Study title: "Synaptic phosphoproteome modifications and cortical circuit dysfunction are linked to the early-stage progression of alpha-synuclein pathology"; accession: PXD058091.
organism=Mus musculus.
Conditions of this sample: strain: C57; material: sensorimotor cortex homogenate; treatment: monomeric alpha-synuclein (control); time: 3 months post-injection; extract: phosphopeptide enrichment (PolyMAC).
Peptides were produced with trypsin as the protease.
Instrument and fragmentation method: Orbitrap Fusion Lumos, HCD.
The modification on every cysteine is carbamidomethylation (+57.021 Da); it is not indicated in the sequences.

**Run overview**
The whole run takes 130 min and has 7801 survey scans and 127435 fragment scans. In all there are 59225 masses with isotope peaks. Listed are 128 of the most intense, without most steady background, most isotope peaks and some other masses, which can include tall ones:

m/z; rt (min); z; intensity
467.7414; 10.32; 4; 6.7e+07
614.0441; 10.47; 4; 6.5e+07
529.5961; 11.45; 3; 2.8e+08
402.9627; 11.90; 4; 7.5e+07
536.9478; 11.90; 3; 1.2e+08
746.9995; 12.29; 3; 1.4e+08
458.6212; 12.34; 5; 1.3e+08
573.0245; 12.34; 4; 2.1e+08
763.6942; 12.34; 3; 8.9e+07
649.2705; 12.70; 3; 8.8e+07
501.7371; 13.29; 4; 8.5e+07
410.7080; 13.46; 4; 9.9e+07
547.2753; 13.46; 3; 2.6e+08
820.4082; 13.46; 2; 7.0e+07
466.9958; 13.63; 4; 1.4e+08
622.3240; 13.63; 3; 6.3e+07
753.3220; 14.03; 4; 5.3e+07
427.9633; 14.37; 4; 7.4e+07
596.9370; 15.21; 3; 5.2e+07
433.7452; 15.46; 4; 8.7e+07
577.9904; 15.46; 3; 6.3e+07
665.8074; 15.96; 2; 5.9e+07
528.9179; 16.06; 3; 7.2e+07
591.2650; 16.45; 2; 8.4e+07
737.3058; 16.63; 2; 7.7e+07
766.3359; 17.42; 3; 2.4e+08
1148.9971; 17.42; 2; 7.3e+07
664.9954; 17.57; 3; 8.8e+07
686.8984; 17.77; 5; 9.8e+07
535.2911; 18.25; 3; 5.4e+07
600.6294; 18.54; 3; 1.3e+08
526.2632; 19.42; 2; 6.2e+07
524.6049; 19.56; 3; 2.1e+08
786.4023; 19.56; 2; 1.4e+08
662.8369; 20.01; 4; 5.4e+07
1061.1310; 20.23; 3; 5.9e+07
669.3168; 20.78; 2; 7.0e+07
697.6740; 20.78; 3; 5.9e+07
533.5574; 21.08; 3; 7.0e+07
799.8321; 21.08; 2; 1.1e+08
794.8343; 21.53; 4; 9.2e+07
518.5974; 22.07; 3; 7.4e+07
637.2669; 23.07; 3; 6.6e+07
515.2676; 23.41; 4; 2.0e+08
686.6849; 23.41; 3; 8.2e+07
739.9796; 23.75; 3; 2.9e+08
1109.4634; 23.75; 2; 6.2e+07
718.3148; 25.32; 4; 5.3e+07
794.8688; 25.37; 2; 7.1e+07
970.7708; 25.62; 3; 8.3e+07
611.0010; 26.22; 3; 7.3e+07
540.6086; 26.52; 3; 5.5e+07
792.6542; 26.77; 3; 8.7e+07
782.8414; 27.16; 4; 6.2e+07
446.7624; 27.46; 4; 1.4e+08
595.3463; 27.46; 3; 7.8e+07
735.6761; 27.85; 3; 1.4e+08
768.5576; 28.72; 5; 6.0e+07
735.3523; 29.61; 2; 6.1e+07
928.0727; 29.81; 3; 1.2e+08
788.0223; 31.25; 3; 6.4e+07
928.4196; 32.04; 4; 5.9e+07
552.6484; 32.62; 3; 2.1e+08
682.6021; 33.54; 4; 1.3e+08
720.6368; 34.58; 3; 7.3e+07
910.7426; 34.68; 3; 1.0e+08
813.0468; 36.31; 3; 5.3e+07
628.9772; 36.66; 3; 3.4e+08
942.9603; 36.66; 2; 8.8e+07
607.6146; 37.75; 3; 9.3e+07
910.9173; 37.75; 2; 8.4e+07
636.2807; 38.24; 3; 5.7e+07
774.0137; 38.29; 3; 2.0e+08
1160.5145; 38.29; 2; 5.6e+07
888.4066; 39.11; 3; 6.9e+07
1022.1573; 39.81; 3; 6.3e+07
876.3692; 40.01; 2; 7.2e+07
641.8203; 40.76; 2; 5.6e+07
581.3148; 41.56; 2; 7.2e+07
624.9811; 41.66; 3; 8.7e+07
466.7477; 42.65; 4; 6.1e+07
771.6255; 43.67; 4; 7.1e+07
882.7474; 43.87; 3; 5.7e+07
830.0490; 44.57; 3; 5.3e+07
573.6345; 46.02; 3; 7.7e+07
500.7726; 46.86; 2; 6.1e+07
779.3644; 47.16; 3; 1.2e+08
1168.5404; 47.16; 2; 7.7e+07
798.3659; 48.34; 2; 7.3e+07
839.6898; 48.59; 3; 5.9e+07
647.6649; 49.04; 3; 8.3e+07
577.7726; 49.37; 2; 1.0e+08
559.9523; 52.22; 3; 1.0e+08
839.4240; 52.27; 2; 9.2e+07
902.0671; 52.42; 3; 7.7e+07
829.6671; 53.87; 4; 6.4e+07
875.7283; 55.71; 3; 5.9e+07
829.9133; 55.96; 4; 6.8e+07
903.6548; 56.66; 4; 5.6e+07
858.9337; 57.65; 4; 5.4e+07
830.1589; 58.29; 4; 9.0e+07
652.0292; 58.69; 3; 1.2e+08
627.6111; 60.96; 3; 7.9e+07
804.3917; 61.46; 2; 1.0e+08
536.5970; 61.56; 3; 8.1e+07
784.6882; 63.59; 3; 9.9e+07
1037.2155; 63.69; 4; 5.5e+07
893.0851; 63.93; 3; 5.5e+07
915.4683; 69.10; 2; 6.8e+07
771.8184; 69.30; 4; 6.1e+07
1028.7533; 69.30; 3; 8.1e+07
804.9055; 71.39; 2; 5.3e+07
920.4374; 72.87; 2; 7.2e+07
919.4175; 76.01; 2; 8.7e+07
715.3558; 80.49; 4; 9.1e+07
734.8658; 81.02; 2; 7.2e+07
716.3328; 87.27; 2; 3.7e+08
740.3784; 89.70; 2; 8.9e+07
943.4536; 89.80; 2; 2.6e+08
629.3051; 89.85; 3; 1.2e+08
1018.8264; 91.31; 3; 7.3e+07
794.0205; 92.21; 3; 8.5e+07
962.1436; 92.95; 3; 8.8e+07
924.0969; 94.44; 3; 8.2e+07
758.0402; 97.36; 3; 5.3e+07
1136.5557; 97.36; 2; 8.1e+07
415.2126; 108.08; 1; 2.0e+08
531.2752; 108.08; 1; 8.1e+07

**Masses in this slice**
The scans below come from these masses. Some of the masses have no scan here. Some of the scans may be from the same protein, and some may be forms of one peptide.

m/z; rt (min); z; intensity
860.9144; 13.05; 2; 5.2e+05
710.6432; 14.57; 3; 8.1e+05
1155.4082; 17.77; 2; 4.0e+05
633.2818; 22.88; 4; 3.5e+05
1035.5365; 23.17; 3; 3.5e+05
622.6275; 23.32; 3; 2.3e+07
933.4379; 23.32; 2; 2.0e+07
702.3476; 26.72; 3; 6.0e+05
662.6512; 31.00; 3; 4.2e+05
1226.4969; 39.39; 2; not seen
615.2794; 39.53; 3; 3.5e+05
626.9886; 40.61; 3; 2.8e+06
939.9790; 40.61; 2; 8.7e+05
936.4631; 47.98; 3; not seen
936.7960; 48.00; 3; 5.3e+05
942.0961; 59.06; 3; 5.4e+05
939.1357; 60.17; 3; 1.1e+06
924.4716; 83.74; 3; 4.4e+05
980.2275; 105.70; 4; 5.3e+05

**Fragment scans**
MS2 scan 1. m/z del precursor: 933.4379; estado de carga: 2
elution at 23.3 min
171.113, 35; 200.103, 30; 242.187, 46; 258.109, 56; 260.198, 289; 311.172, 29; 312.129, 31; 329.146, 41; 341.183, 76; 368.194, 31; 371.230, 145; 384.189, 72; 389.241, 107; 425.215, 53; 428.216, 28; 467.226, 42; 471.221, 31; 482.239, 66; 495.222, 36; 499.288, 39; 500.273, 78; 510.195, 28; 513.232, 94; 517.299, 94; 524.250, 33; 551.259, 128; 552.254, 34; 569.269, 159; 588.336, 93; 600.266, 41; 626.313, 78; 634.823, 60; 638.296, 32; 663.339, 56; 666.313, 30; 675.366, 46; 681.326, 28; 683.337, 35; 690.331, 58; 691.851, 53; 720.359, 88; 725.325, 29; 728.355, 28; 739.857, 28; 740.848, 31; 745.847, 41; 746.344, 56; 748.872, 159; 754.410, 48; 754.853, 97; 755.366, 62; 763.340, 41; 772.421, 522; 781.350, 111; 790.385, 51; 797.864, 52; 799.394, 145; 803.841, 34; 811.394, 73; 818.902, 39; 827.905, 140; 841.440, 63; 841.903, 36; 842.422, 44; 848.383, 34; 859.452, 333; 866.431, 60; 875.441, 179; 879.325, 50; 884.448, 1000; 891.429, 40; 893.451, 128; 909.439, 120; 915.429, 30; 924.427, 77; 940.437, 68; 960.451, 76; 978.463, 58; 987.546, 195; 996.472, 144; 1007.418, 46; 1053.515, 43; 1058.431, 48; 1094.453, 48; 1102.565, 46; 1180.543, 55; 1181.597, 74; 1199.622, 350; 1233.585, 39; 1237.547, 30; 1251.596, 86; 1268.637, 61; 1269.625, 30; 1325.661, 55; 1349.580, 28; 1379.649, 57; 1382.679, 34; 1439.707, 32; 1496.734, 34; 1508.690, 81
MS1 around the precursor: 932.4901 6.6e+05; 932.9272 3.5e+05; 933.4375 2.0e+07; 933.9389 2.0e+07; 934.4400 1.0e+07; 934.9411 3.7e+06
Matched peaks:
y2 +LK	260.20
y3 +E	389.24
y4 +Q	517.30
y5 +A	588.34
y6 +S	675.37
y7 +P	772.42
y8 +S	859.45
y9 +K	987.55
y10 +D	1102.57
y11 +P	1199.62
y14++ +GGS[Phospho]	740.85
y16++ +GG	797.86
y17++ +T	848.38
b2 +LG	171.11
b10	879.33
b11 +K	1007.42
b12 +S	1094.45
b15 +PSA	1349.58
b17++ +QE	803.84
y2-H2O	242.19
y3-H2O	371.23
y4-H2O	499.29
y4-NH3	500.27
y7-H2O	754.41
y8-H2O	841.44
y8-NH3	842.42
y12-H3PO4	1268.64
y12-H3PO4++	634.82
y13-H3PO4	1325.66
y13-H3PO4++	663.34
y14-H3PO4	1382.68
y14-H3PO4++	691.85
y15-H3PO4	1439.71
y15-H3PO4++	720.36
y16-H3PO4	1496.73
y16-H3PO4++	748.87
y17-H3PO4++	799.39
y18-H3PO4++	827.91
b4-H2O	311.17
b5-H2O	368.19
b6-H2O	425.22
b7-H2O	482.24
b8-H3PO4	569.27
b9-H3PO4	666.31
b10-H3PO4	781.35
b11-H3PO4	909.44
b12-H3PO4	996.47
b15-H3PO4	1251.60
b16-H3PO4	1379.65
b16-H3PO4++	690.33
b17-H3PO4	1508.69
b17-H3PO4++	754.85
b18-H3PO4++	811.39
precursor-H3PO4++	884.45
precursor-H2O++	924.43
int(AQ)	200.10
int(QE)	258.11
int(AQE)	329.15
int(PDK)	341.18
int(PSAQ)	384.19
int(PDKS)	428.22
int(PSAQE)	513.23
int(PSAQEL)	626.31
Sequences that fit:
* LGTGGGGS[Phospho]PDKSPSAQELK - secure, 99%
Source protein: E3 ubiquitin-protein ligase CHIP (Stub1, Q9WUD1)

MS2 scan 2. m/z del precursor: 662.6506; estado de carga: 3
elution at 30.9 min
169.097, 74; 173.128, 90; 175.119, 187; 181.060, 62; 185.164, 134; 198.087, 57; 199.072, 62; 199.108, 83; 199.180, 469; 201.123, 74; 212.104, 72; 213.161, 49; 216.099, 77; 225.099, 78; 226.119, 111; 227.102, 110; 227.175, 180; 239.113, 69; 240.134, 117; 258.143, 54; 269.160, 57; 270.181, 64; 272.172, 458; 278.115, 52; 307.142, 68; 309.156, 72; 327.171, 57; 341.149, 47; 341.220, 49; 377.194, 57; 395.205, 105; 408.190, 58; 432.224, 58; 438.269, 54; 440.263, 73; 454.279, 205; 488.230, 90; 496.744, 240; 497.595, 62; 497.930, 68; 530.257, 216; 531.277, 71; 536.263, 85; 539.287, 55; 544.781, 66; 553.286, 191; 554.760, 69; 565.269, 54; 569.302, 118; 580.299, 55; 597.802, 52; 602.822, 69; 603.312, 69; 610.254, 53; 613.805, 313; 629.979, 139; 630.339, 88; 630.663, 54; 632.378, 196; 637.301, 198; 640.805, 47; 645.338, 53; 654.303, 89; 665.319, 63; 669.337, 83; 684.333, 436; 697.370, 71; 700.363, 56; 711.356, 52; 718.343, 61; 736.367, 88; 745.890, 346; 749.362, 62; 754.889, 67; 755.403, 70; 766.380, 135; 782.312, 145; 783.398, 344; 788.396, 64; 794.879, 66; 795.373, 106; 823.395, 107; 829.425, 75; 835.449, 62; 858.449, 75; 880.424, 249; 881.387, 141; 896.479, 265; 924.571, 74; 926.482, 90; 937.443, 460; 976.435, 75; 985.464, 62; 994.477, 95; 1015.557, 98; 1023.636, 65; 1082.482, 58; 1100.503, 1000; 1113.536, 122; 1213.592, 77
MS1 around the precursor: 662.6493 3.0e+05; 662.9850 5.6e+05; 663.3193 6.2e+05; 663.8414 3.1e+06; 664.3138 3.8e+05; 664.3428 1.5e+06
Matched peaks:
y1 +R	175.12
y2 +P	272.17
y6	782.31
y7 +V	881.39
y8 +L	994.48
b2 +KE	258.14
b3 +H	395.21
b6 +KEN	766.38
b7++ +P	432.22
b8++ +E	496.74
b9++ +L	553.29
b10++ +V	602.82
y4-H3PO4	454.28
y5-H3PO4	569.30
y6-H3PO4	684.33
y7-H3PO4	783.40
y8-H3PO4	896.48
y15-H3PO4++	880.42
b2-H2O	240.13
b3-H2O	377.19
b6-NH3	749.36
b8-NH3++	488.23
b9-NH3++	544.78
int(ENP)	341.15
Sequences that fit:
* KEHKENPELVDDLS[Phospho]PR - secure, 99%
Source protein: Protein piccolo (Pclo, Q9QYX7)

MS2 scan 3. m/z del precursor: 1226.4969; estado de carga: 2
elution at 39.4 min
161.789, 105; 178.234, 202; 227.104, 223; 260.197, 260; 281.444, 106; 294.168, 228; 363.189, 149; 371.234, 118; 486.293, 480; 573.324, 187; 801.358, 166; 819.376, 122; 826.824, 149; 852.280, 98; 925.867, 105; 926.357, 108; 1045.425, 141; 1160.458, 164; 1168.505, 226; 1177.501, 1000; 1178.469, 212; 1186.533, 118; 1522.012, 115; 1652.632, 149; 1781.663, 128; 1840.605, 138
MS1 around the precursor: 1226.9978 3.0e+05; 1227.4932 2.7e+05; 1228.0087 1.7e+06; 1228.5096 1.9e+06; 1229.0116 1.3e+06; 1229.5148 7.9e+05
Matched peaks:
y2 +LK	260.20
y4 +PE	486.29
y5 +S	573.32
b2 +RH	294.17
y3-H2O	371.23
b3-H3PO4	363.19
b6-H3PO4	801.36
b8-H3PO4	1045.43
b9-H3PO4	1160.46
b13-H3PO4	1652.63
b13-H3PO4++	826.82
b14-H3PO4	1781.66
precursor-H3PO4++	1177.50
int(PE)	227.10
Sequences that fit:
* RHS[Phospho]WHDEDDETFDESPELK - probable, 95%
Source protein: Protein piccolo (Pclo, Q9QYX7)

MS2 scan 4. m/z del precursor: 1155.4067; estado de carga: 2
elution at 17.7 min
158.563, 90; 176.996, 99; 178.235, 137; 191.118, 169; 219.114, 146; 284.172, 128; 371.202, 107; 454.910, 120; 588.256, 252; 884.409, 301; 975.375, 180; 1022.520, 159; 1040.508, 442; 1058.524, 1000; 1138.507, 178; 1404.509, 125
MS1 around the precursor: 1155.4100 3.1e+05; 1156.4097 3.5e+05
Matched peaks:
y2 +HK	284.17
y3 +S	371.20
y5 +GC	588.26
y8 +EEE	975.38
b2 +AF	219.11
a2	191.12
Sequences that fit:
* AFGESSTES[Phospho]DEDEEEGCSHK - outside chance, 30%
* AFGESS[Phospho]TESDEDEEEGCSHK - outside chance, 25%
* AFGES[Phospho]STESDEDEEEGCSHK - outside chance, 20%
* AFGESST[Phospho]ESDEDEEEGCSHK - outside chance, 15%
Source protein: E3 ubiquitin-protein ligase PPP1R11 (Ppp1r11, A5A4Y9)

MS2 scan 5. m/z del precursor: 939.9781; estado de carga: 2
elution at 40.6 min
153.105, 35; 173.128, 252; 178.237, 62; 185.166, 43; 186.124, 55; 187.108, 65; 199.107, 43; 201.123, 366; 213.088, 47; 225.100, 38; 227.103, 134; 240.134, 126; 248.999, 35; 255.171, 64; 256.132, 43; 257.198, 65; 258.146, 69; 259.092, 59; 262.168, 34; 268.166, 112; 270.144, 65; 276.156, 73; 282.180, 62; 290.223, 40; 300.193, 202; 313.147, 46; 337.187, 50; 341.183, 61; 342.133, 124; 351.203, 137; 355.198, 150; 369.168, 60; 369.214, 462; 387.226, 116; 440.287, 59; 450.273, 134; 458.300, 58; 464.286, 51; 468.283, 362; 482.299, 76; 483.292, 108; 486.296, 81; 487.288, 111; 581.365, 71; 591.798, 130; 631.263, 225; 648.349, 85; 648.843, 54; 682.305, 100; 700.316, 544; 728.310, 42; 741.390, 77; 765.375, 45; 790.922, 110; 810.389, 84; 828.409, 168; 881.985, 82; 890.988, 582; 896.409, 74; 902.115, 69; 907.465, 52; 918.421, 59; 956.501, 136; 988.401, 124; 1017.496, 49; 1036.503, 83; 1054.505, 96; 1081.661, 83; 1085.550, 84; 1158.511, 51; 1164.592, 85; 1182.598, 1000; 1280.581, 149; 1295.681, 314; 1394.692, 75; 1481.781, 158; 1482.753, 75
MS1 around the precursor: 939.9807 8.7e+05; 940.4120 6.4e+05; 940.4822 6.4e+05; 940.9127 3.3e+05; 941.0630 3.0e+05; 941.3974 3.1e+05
Matched peaks:
y2 +EK	276.16
y10	1280.58
b2 +SL	201.12
b3 +V	300.19
b4 +S	387.23
b5 +V	486.30
b10	1081.66
y2-H2O	258.15
y6-H3PO4	700.32
y7-H3PO4	828.41
y8-H3PO4	956.50
y9-H3PO4	1085.55
y10-H3PO4	1182.60
y10-H3PO4++	591.80
y11-H3PO4	1295.68
y11-H3PO4++	648.35
y13-H3PO4	1481.78
y13-H3PO4++	741.39
y14-H3PO4++	790.92
b3-H2O	282.18
b4-H2O	369.21
b5-H2O	468.28
b6-H2O	581.37
a2	173.13
a5	458.30
precursor-H3PO4++	890.99
int(VS)	187.11
int(PE-CO)	199.11
int(PE)	227.10
int(KK)	257.20
int(EE)	259.09
int(PEK-H2O)	337.19
int(PEK)	355.20
int(PEKK)	483.29
Sequences that fit:
* SLVSVLPEKKPS[Phospho]EEEK - secure, 99%
Source protein: Protein piccolo (Pclo, Q9QYX7)

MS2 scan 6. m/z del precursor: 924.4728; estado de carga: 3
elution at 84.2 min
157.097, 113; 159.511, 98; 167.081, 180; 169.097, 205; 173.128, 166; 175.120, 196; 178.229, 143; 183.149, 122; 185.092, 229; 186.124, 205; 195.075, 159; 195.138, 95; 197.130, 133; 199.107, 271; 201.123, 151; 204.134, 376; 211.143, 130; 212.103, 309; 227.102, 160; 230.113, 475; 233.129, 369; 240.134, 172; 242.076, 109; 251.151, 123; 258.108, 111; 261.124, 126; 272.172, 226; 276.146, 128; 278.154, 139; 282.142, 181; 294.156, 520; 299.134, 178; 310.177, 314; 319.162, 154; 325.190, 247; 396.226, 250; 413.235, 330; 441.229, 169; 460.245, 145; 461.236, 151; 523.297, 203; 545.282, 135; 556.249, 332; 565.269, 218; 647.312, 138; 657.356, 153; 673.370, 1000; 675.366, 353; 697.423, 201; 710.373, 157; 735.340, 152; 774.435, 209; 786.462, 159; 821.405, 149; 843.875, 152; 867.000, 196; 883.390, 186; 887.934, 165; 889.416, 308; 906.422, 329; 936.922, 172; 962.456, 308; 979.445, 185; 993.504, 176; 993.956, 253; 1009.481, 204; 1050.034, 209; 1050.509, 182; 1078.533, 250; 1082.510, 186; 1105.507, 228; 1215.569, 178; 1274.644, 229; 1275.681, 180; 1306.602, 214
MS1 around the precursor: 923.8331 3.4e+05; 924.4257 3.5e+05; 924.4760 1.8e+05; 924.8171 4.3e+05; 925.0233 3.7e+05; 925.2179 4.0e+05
Matched peaks:
y2 +MK	278.15
y6	673.37
y7 +I	786.46
b2 +VG	157.10
b3 +H	294.16
b4 +F	441.23
b5 +D	556.25
b16++	936.92
b18++ +LI	1050.03
y2-NH3	261.12
b3-H2O	276.15
b10-H3PO4	1078.53
b13-H2O++	735.34
b16-H3PO4++	887.93
int(IPN)	325.19
int(PNLA)	396.23
Sequences that fit:
* VGHFDPVTRS[Phospho]PLTQEQLIPNLAMK - uncertain, 60%
* VGHFDPVTRSPLT[Phospho]QEQLIPNLAMK - outside chance, 20%
* VGHFDPVT[Phospho]RSPLTQEQLIPNLAMK - outside chance, 5%
Source protein: E3 ubiquitin-protein ligase CHIP (Stub1, Q9WUD1)

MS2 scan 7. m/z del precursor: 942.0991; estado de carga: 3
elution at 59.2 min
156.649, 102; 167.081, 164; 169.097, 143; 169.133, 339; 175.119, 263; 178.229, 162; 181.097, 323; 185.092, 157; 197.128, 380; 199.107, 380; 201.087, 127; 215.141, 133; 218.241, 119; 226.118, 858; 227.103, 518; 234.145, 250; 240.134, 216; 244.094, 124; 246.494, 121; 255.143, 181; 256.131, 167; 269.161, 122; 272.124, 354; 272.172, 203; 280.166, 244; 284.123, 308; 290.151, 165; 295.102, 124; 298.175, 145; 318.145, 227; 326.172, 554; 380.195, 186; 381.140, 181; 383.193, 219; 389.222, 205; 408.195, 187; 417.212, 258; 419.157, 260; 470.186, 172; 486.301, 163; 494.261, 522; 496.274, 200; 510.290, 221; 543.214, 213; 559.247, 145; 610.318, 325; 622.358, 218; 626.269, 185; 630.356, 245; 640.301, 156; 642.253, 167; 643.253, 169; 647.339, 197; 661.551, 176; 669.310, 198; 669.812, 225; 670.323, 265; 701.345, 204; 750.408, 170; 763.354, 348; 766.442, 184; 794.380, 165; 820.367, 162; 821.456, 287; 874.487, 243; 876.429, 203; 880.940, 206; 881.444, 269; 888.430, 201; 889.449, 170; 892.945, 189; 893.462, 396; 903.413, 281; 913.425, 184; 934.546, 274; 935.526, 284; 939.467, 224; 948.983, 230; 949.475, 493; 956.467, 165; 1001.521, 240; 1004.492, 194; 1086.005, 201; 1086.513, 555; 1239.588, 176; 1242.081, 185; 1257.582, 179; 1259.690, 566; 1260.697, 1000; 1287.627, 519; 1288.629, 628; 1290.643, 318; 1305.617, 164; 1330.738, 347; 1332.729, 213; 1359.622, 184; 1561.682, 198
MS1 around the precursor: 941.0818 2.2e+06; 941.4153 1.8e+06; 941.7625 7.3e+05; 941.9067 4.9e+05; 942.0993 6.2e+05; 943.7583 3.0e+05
Matched peaks:
y2 +SK	234.15
y3++ +Y	199.11
y4 +P	494.26
y5 +K	622.36
y6 +Q	750.41
y7 +A	821.46
y8 +L	934.55
y11 +PEV	1259.69
y11++	630.36
y12 +A	1330.74
b3 +GDV	272.12
b4 +M[Oxidation]	419.16
y11 isotope	1260.70
Sequences that fit:
* GDVM[Oxidation]STACGTPGY[Phospho]VAPEVLAQKPYSK via the M+2 peak - outside chance, 35%
* GDVM[Oxidation]STACGT[Phospho]PGYVAPEVLAQKPYSK via the M+2 peak - outside chance, 30%
* GDVM[Oxidation]ST[Phospho]ACGTPGYVAPEVLAQKPYSK via the M+2 peak - outside chance, 10%
* GDVM[Oxidation]S[Phospho]TACGTPGYVAPEVLAQKPYSK via the M+2 peak - outside chance, 10%
Source protein: calcium/calmodulin-dependent protein kinase (Camk1d, Q3UH04)

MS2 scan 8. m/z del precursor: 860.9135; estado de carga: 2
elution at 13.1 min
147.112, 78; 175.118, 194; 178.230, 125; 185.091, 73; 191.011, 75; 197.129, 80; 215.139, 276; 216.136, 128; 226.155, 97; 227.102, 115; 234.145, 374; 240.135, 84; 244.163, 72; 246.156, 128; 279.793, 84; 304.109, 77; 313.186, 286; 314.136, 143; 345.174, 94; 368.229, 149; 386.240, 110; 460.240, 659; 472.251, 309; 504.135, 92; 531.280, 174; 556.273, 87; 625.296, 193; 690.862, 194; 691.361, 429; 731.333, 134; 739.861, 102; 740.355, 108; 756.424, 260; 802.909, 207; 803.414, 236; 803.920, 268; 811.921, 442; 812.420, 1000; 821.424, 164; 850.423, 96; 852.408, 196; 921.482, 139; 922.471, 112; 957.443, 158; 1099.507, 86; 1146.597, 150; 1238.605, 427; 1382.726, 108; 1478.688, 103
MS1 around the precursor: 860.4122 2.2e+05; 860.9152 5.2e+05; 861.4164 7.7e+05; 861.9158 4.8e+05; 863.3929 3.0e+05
Matched peaks:
y1 +K	147.11
y2 +S	234.15
y4 +PE	460.24
y5 +A	531.28
y7 +PK	756.42
y13	1478.69
y2-H2O	216.14
y3-H2O	345.17
y13-H3PO4++	690.86
y13-NH3++	731.33
a2	215.14
precursor-H3PO4++	811.92
int(PSK)	313.19
int(PES)	314.14
int(PSKQD)	556.27
Sequences that fit:
* ELPSKQDS[Phospho]PKAPESK - favoured, 70%
* ELPS[Phospho]KQDSPKAPESK - outside chance, 15%
Source protein: Protein piccolo (Pclo, Q9QYX7)

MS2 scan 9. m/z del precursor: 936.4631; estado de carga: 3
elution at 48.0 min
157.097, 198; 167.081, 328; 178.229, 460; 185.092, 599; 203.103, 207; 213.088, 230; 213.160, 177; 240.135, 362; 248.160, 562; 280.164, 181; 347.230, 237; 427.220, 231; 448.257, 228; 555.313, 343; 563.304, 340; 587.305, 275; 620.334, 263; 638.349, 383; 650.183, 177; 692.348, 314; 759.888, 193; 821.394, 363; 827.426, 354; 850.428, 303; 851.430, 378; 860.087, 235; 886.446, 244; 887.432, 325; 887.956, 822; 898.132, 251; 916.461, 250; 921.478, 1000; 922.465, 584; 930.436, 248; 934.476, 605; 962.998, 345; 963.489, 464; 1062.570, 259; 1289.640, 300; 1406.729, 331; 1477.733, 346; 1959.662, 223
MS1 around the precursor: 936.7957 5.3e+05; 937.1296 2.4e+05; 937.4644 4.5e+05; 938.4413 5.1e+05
Matched peaks:
y2 +TK	248.16
y3 +V	347.23
y5 +SE	563.30
y6 +E	692.35
y7 +E	821.39
y8 +L	934.48
y9 +K	1062.57
y13	1477.73
y17++	921.48
y8-H2O	916.46
y10-NH3++	587.31
y18-H3PO4++	963.00
b2-H2O	213.09
a2	203.10
int(PS-CO)	157.10
int(PS-H2O)	167.08
int(PS)	185.09
int(PSIE)	427.22
int(PSIEK)	555.31
Sequences that fit:
* ETPSIEKT[Phospho]PPAVATDQKLEESEVTK - favoured, 75%
* ET[Phospho]PSIEKTPPAVATDQKLEESEVTK - outside chance, 10%
Source protein: Protein piccolo (Pclo, Q9QYX7)

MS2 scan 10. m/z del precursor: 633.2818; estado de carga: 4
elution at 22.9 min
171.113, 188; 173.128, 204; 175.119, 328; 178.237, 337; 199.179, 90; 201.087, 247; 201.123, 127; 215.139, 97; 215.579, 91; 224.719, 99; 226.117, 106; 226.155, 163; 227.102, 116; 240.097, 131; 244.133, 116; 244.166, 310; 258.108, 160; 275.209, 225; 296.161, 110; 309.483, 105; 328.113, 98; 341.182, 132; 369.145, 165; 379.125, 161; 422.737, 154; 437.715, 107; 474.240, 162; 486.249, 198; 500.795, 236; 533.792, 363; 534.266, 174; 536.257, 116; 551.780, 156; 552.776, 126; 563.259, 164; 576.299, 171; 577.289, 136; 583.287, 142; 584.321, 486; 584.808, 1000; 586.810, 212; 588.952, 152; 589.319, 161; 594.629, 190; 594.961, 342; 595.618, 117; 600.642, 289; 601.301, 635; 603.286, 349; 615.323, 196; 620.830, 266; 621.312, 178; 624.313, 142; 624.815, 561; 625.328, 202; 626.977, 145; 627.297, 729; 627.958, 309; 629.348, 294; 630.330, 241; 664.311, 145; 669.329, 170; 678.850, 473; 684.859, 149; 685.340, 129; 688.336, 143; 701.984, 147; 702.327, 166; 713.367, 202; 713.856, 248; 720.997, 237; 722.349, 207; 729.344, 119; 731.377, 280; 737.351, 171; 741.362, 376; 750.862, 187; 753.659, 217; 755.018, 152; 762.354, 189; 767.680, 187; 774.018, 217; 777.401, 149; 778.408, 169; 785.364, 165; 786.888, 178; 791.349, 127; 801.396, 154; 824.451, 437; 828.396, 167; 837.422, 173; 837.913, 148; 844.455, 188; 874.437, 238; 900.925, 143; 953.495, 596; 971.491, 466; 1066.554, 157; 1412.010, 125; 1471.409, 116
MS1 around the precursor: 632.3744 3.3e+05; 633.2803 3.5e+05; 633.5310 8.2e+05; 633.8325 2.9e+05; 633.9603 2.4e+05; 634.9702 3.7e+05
Matched peaks:
y1 +R	175.12
y4 +QGN	474.24
y5 +E	603.29
y6 +K	731.38
y7 +L	844.46
y7++	422.74
y10++ +AQE	586.81
y11++ +S	630.33
y12++ +P	678.85
y13++ +S[Phospho]	762.35
y21+++	753.66
b2 +LG	171.11
y6-H2O	713.37
y11-H2O++	621.31
y14-H3PO4++	777.40
a3	244.17
Sequences that fit:
* LGTGGGGS[Phospho]PDKS[Phospho]PSAQELKEQGNR - probable, 85%
* LGT[Phospho]GGGGSPDKS[Phospho]PSAQELKEQGNR - outside chance, 10%
Source protein: E3 ubiquitin-protein ligase CHIP (Stub1, Q9WUD1)

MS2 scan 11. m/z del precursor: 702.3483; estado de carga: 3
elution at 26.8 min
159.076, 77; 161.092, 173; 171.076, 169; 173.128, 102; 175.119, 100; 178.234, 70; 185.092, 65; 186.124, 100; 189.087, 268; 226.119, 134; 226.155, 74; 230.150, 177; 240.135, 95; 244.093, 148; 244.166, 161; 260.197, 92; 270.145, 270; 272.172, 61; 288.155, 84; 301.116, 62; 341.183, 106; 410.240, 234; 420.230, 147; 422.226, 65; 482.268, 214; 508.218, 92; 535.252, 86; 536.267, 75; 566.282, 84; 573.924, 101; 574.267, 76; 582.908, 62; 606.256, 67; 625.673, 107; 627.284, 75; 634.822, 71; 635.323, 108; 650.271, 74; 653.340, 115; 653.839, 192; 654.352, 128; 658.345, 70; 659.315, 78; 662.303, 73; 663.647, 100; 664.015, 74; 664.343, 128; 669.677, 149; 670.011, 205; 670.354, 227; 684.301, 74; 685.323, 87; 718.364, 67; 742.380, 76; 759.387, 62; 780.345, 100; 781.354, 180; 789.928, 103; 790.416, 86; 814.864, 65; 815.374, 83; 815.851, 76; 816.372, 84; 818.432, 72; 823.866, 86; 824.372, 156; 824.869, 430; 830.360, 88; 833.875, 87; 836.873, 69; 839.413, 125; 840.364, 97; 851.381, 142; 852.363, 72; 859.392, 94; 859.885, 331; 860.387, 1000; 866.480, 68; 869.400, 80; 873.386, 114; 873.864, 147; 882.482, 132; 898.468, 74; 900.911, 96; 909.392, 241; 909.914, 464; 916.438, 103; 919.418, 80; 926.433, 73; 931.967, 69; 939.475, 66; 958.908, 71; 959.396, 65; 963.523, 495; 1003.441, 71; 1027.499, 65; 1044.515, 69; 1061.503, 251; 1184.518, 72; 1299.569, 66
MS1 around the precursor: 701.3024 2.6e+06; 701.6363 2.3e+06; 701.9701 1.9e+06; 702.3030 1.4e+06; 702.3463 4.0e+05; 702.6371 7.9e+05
Matched peaks:
y2 +PK	244.17
y4 +PS[Phospho]	508.22
y9	1061.50
b2 +DQ	244.09
b3 +G	301.12
b9	916.44
y2-H2O	226.16
y4-H3PO4	410.24
y7-NH3	860.39
y8-H3PO4	866.48
y9-H3PO4	963.52
y9-H3PO4++	482.27
y15-H3PO4++	789.93
y17-H3PO4++	882.48
b7-H2O	684.30
b10-NH3	1027.50
b15-H2O++	790.42
Sequences that fit:
* DQGKSEGITKPSLQQPS[Phospho]PK - secure, 99%
Source protein: Protein piccolo (Pclo, Q9QYX7)

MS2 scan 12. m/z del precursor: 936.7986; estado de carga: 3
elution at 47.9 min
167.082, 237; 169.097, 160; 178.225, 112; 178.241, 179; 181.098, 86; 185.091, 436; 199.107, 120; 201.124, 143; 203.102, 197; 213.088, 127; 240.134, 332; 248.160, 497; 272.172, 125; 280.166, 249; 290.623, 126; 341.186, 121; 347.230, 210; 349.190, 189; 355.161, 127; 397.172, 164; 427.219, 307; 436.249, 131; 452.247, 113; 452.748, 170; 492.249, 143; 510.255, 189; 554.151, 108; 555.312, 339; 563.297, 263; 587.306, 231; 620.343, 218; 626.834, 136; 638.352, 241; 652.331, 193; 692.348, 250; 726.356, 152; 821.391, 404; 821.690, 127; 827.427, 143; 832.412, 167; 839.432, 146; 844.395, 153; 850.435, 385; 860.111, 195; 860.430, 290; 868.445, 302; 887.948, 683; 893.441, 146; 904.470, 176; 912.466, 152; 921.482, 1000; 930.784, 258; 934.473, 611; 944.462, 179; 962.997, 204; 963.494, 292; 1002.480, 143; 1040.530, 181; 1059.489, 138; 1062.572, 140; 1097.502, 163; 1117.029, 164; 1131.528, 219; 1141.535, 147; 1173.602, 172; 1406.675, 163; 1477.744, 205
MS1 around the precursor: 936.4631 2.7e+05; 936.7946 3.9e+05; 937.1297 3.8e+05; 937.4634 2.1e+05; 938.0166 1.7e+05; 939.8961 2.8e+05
Matched peaks:
y2 +TK	248.16
y3 +V	347.23
y6 +ESE	692.35
y7 +E	821.39
y8 +L	934.47
y9 +K	1062.57
y13	1477.74
y17++	921.48
y24+++	893.44
y10-NH3	1173.60
y10-NH3++	587.31
y18-H3PO4++	963.00
b2-H2O	213.09
b4-H2O	397.17
b5-H2O	510.26
b8-H3PO4	868.45
a2	203.10
precursor-NH3+++	930.78
int(PSIE)	427.22
int(PSIEK)	555.31
y18-H3PO4++ isotope	963.49
Sequences that fit:
* ETPSIEKT[Phospho]PPAVATDQKLEESEVTK via the M+1 peak - favoured, 75%
* ET[Phospho]PSIEKTPPAVATDQKLEESEVTK via the M+1 peak - outside chance, 10%
Source protein: Protein piccolo (Pclo, Q9QYX7)

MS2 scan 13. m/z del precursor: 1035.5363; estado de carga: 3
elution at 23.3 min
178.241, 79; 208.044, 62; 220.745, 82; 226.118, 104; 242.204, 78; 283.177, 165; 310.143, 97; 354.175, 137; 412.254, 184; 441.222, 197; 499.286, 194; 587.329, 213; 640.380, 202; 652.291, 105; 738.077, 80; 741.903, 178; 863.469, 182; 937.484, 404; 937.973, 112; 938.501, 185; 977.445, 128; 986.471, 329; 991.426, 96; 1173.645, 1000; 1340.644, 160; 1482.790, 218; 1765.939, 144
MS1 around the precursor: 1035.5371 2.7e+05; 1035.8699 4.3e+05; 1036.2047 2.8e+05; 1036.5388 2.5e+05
Matched peaks:
y8	863.47
y11 +PGR	1173.65
y11++	587.33
y14 +PPD	1482.79
y14++	741.90
b4	499.29
b12	1340.64
y18-NH3++	938.50
int(PQ)	226.12
int(PGK)	283.18
int(PQQ)	354.18
Sequences that fit:
* KQELDSSQAPQQPGKPPDPGRPPQHGLSK - uncertain, 60%
Source protein: Protein piccolo (Pclo, Q9QYX7), if the peptide is right

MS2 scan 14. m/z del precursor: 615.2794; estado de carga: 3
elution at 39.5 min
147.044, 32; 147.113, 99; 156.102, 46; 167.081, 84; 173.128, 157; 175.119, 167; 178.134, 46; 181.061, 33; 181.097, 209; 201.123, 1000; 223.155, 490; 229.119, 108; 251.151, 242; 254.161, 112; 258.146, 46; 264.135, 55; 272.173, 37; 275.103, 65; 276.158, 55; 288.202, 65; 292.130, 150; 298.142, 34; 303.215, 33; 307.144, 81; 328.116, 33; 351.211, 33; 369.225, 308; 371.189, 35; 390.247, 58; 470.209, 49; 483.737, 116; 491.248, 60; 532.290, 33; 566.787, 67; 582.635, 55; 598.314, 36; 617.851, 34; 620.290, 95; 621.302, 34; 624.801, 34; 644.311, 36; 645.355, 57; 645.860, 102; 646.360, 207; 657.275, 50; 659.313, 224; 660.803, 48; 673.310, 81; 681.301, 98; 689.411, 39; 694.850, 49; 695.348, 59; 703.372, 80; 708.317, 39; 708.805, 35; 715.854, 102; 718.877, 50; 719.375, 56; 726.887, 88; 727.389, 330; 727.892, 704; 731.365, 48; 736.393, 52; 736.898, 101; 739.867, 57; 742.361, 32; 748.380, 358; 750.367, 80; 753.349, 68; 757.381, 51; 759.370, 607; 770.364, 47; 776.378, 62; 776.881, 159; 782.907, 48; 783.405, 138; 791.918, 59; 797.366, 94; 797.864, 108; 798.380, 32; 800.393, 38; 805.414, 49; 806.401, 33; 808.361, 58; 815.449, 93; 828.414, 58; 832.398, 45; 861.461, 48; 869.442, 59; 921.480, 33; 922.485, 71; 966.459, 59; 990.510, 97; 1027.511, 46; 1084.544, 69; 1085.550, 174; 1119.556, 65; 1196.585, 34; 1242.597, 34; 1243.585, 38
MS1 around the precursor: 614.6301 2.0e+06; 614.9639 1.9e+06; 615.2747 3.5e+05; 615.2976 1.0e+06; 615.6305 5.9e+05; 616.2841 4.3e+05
Matched peaks:
y1 +K	147.11
y2 +E	276.16
y4 +SQ	491.25
y5 +E	620.29
y6 +K	748.38
y8 +EI	990.51
y9 +E	1119.56
y10++ +E	624.80
y13++ +SIS[Phospho]	808.36
b2 +DI	229.12
y2-H2O	258.15
y6-NH3	731.37
y11-H3PO4++	659.31
y12-H3PO4++	715.85
y13-H3PO4++	759.37
b3-H2O	298.14
a2	201.12
Sequences that fit:
* DISIS[Phospho]EEEIKESQEK - secure, 98%
Source protein: Protein piccolo (Pclo, Q9QYX7)

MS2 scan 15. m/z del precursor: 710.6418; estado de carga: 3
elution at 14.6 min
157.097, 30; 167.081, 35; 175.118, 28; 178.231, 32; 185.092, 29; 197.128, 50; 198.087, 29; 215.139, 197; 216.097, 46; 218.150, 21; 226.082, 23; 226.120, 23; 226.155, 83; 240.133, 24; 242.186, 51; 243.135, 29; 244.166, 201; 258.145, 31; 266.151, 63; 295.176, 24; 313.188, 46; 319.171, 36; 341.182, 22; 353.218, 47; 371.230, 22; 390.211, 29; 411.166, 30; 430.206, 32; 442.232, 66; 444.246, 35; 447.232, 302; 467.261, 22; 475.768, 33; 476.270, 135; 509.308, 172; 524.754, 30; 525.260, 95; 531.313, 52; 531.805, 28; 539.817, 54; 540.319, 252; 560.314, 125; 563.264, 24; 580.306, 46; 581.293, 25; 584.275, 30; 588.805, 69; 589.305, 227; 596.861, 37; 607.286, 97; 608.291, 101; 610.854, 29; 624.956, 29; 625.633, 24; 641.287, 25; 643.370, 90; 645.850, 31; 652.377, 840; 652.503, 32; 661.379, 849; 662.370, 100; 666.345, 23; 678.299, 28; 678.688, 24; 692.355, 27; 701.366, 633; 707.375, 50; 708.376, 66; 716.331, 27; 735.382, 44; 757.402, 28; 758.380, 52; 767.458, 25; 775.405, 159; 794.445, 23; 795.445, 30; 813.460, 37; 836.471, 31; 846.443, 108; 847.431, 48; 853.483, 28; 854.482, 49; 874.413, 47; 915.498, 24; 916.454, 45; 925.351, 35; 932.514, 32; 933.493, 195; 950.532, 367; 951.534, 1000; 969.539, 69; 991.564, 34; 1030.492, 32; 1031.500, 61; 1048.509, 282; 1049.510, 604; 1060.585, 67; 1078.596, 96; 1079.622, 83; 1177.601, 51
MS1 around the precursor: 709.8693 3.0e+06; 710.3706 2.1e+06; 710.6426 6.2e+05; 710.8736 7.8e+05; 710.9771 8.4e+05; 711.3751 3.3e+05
Matched peaks:
y1 +R	175.12
y3 +GS	319.17
y4 +A	390.21
y5 +G	447.23
y6 +I	560.31
y8 +NT	775.41
y9 +A	846.44
y10 +S	933.49
b7	716.33
y5-NH3	430.21
y8-H2O	757.40
y8-NH3	758.38
y10-NH3	916.45
b6-H2O	584.28
Sequences that fit:
* SSSPDKNEGS[Phospho]QSANTIGAGSR - uncertain, 40%
* S[Phospho]SSPDKNEGSQSANTIGAGSR - outside chance, 20%
* SSSPDKNEGSQS[Phospho]ANTIGAGSR - outside chance, 15%
* SSS[Phospho]PDKNEGSQSANTIGAGSR - outside chance, 10%
Source protein: CLIP associating protein 2 (Clasp2, Q08EB5)

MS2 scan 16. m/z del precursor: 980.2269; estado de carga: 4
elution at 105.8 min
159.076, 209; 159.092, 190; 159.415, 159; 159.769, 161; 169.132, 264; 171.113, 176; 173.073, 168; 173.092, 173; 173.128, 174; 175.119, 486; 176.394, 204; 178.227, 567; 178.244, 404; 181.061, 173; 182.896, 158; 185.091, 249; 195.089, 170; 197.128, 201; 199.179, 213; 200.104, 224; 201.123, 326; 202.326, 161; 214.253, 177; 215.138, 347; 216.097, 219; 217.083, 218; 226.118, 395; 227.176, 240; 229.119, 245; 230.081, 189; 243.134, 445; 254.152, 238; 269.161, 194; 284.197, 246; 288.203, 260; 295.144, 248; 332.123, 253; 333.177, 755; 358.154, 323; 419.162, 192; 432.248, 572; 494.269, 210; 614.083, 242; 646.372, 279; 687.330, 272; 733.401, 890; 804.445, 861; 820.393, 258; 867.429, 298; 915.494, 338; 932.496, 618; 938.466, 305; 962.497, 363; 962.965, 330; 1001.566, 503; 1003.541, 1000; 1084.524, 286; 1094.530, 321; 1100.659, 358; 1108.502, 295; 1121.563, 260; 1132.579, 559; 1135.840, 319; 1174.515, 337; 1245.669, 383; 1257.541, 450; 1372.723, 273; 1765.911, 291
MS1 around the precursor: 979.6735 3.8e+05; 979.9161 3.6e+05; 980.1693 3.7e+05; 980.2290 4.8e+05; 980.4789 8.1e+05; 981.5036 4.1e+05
Matched peaks:
y3 +GEK	333.18
y4 +V	432.25
y6 +TL	646.37
y7 +S	733.40
y8 +A	804.45
y9 +Q	932.50
y10 +A	1003.54
y11 +E	1132.58
y12 +L	1245.67
y9-NH3	915.49
b3-H2O	332.12
b4-H2O	419.16
Sequences that fit:
* DSFSQESS[Phospho]PSSPSDLAKLESTVLSILEAQASTLVGEK - outside chance, 30%
* DSFSQESSPSS[Phospho]PSDLAKLESTVLSILEAQASTLVGEK - outside chance, 20%
* DSFSQES[Phospho]SPSSPSDLAKLESTVLSILEAQASTLVGEK - outside chance, 10%
* DS[Phospho]FSQESSPSSPSDLAKLESTVLSILEAQASTLVGEK - outside chance, 10%
Source protein: Protein piccolo (Pclo, Q9QYX7), if the peptide is right

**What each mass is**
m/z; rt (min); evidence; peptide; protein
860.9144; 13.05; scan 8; ELPSKQDS[Phospho]PKAPESK (site uncertain); Pclo
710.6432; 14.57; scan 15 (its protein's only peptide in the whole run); SSSPDKNEGS[Phospho]QSANTIGAGSR (site uncertain); Clasp2 (rests on one peptide)
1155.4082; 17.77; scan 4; AFGESSTES[Phospho]DEDEEEGCSHK (site uncertain); Ppp1r11
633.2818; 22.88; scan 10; LGTGGGGS[Phospho]PDKS[Phospho]PSAQELKEQGNR (site uncertain); Stub1
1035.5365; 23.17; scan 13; KQELDSSQAPQQPGKPPDPGRPPQHGLSK (uncertain); Pclo, if the peptide is right
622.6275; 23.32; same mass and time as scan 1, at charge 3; LGTGGGGS[Phospho]PDKSPSAQELK; Stub1
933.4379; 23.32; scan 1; LGTGGGGS[Phospho]PDKSPSAQELK; Stub1
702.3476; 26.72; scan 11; DQGKSEGITKPSLQQPS[Phospho]PK; Pclo
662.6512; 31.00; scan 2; KEHKENPELVDDLS[Phospho]PR; Pclo
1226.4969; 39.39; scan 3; RHS[Phospho]WHDEDDETFDESPELK; Pclo
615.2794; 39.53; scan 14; DISIS[Phospho]EEEIKESQEK; Pclo
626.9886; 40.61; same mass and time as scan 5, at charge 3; SLVSVLPEKKPS[Phospho]EEEK; Pclo
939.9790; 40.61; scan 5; SLVSVLPEKKPS[Phospho]EEEK; Pclo
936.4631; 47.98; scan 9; ETPSIEKT[Phospho]PPAVATDQKLEESEVTK (site uncertain); Pclo
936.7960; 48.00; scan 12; ETPSIEKT[Phospho]PPAVATDQKLEESEVTK via the M+1 peak (site uncertain); Pclo
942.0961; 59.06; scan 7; GDVM[Oxidation]STACGTPGY[Phospho]VAPEVLAQKPYSK via the M+2 peak (site uncertain); Camk1d
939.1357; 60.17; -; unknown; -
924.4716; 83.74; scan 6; VGHFDPVTRS[Phospho]PLTQEQLIPNLAMK (site uncertain); Stub1
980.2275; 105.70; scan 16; DSFSQESS[Phospho]PSSPSDLAKLESTVLSILEAQASTLVGEK (only a guess); Pclo, if the peptide is right

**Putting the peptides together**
- Scans 1, 6 and 10: 3 peptides of E3 ubiquitin-protein ligase CHIP (Stub1, Q9WUD1). These scans cover residues 13-36 and 265-288 of its 304 residues.
- Scans 2, 3, 5, 8, 9, 11, 12 and 14: 7 peptides of Protein piccolo (Pclo, Q9QYX7). These scans cover residues 196-214, 629-643, 1113-1153, 1396-1410, 1426-1441 and 1561-1579 of its 5068 residues. Scans 13 and 16 may belong here too.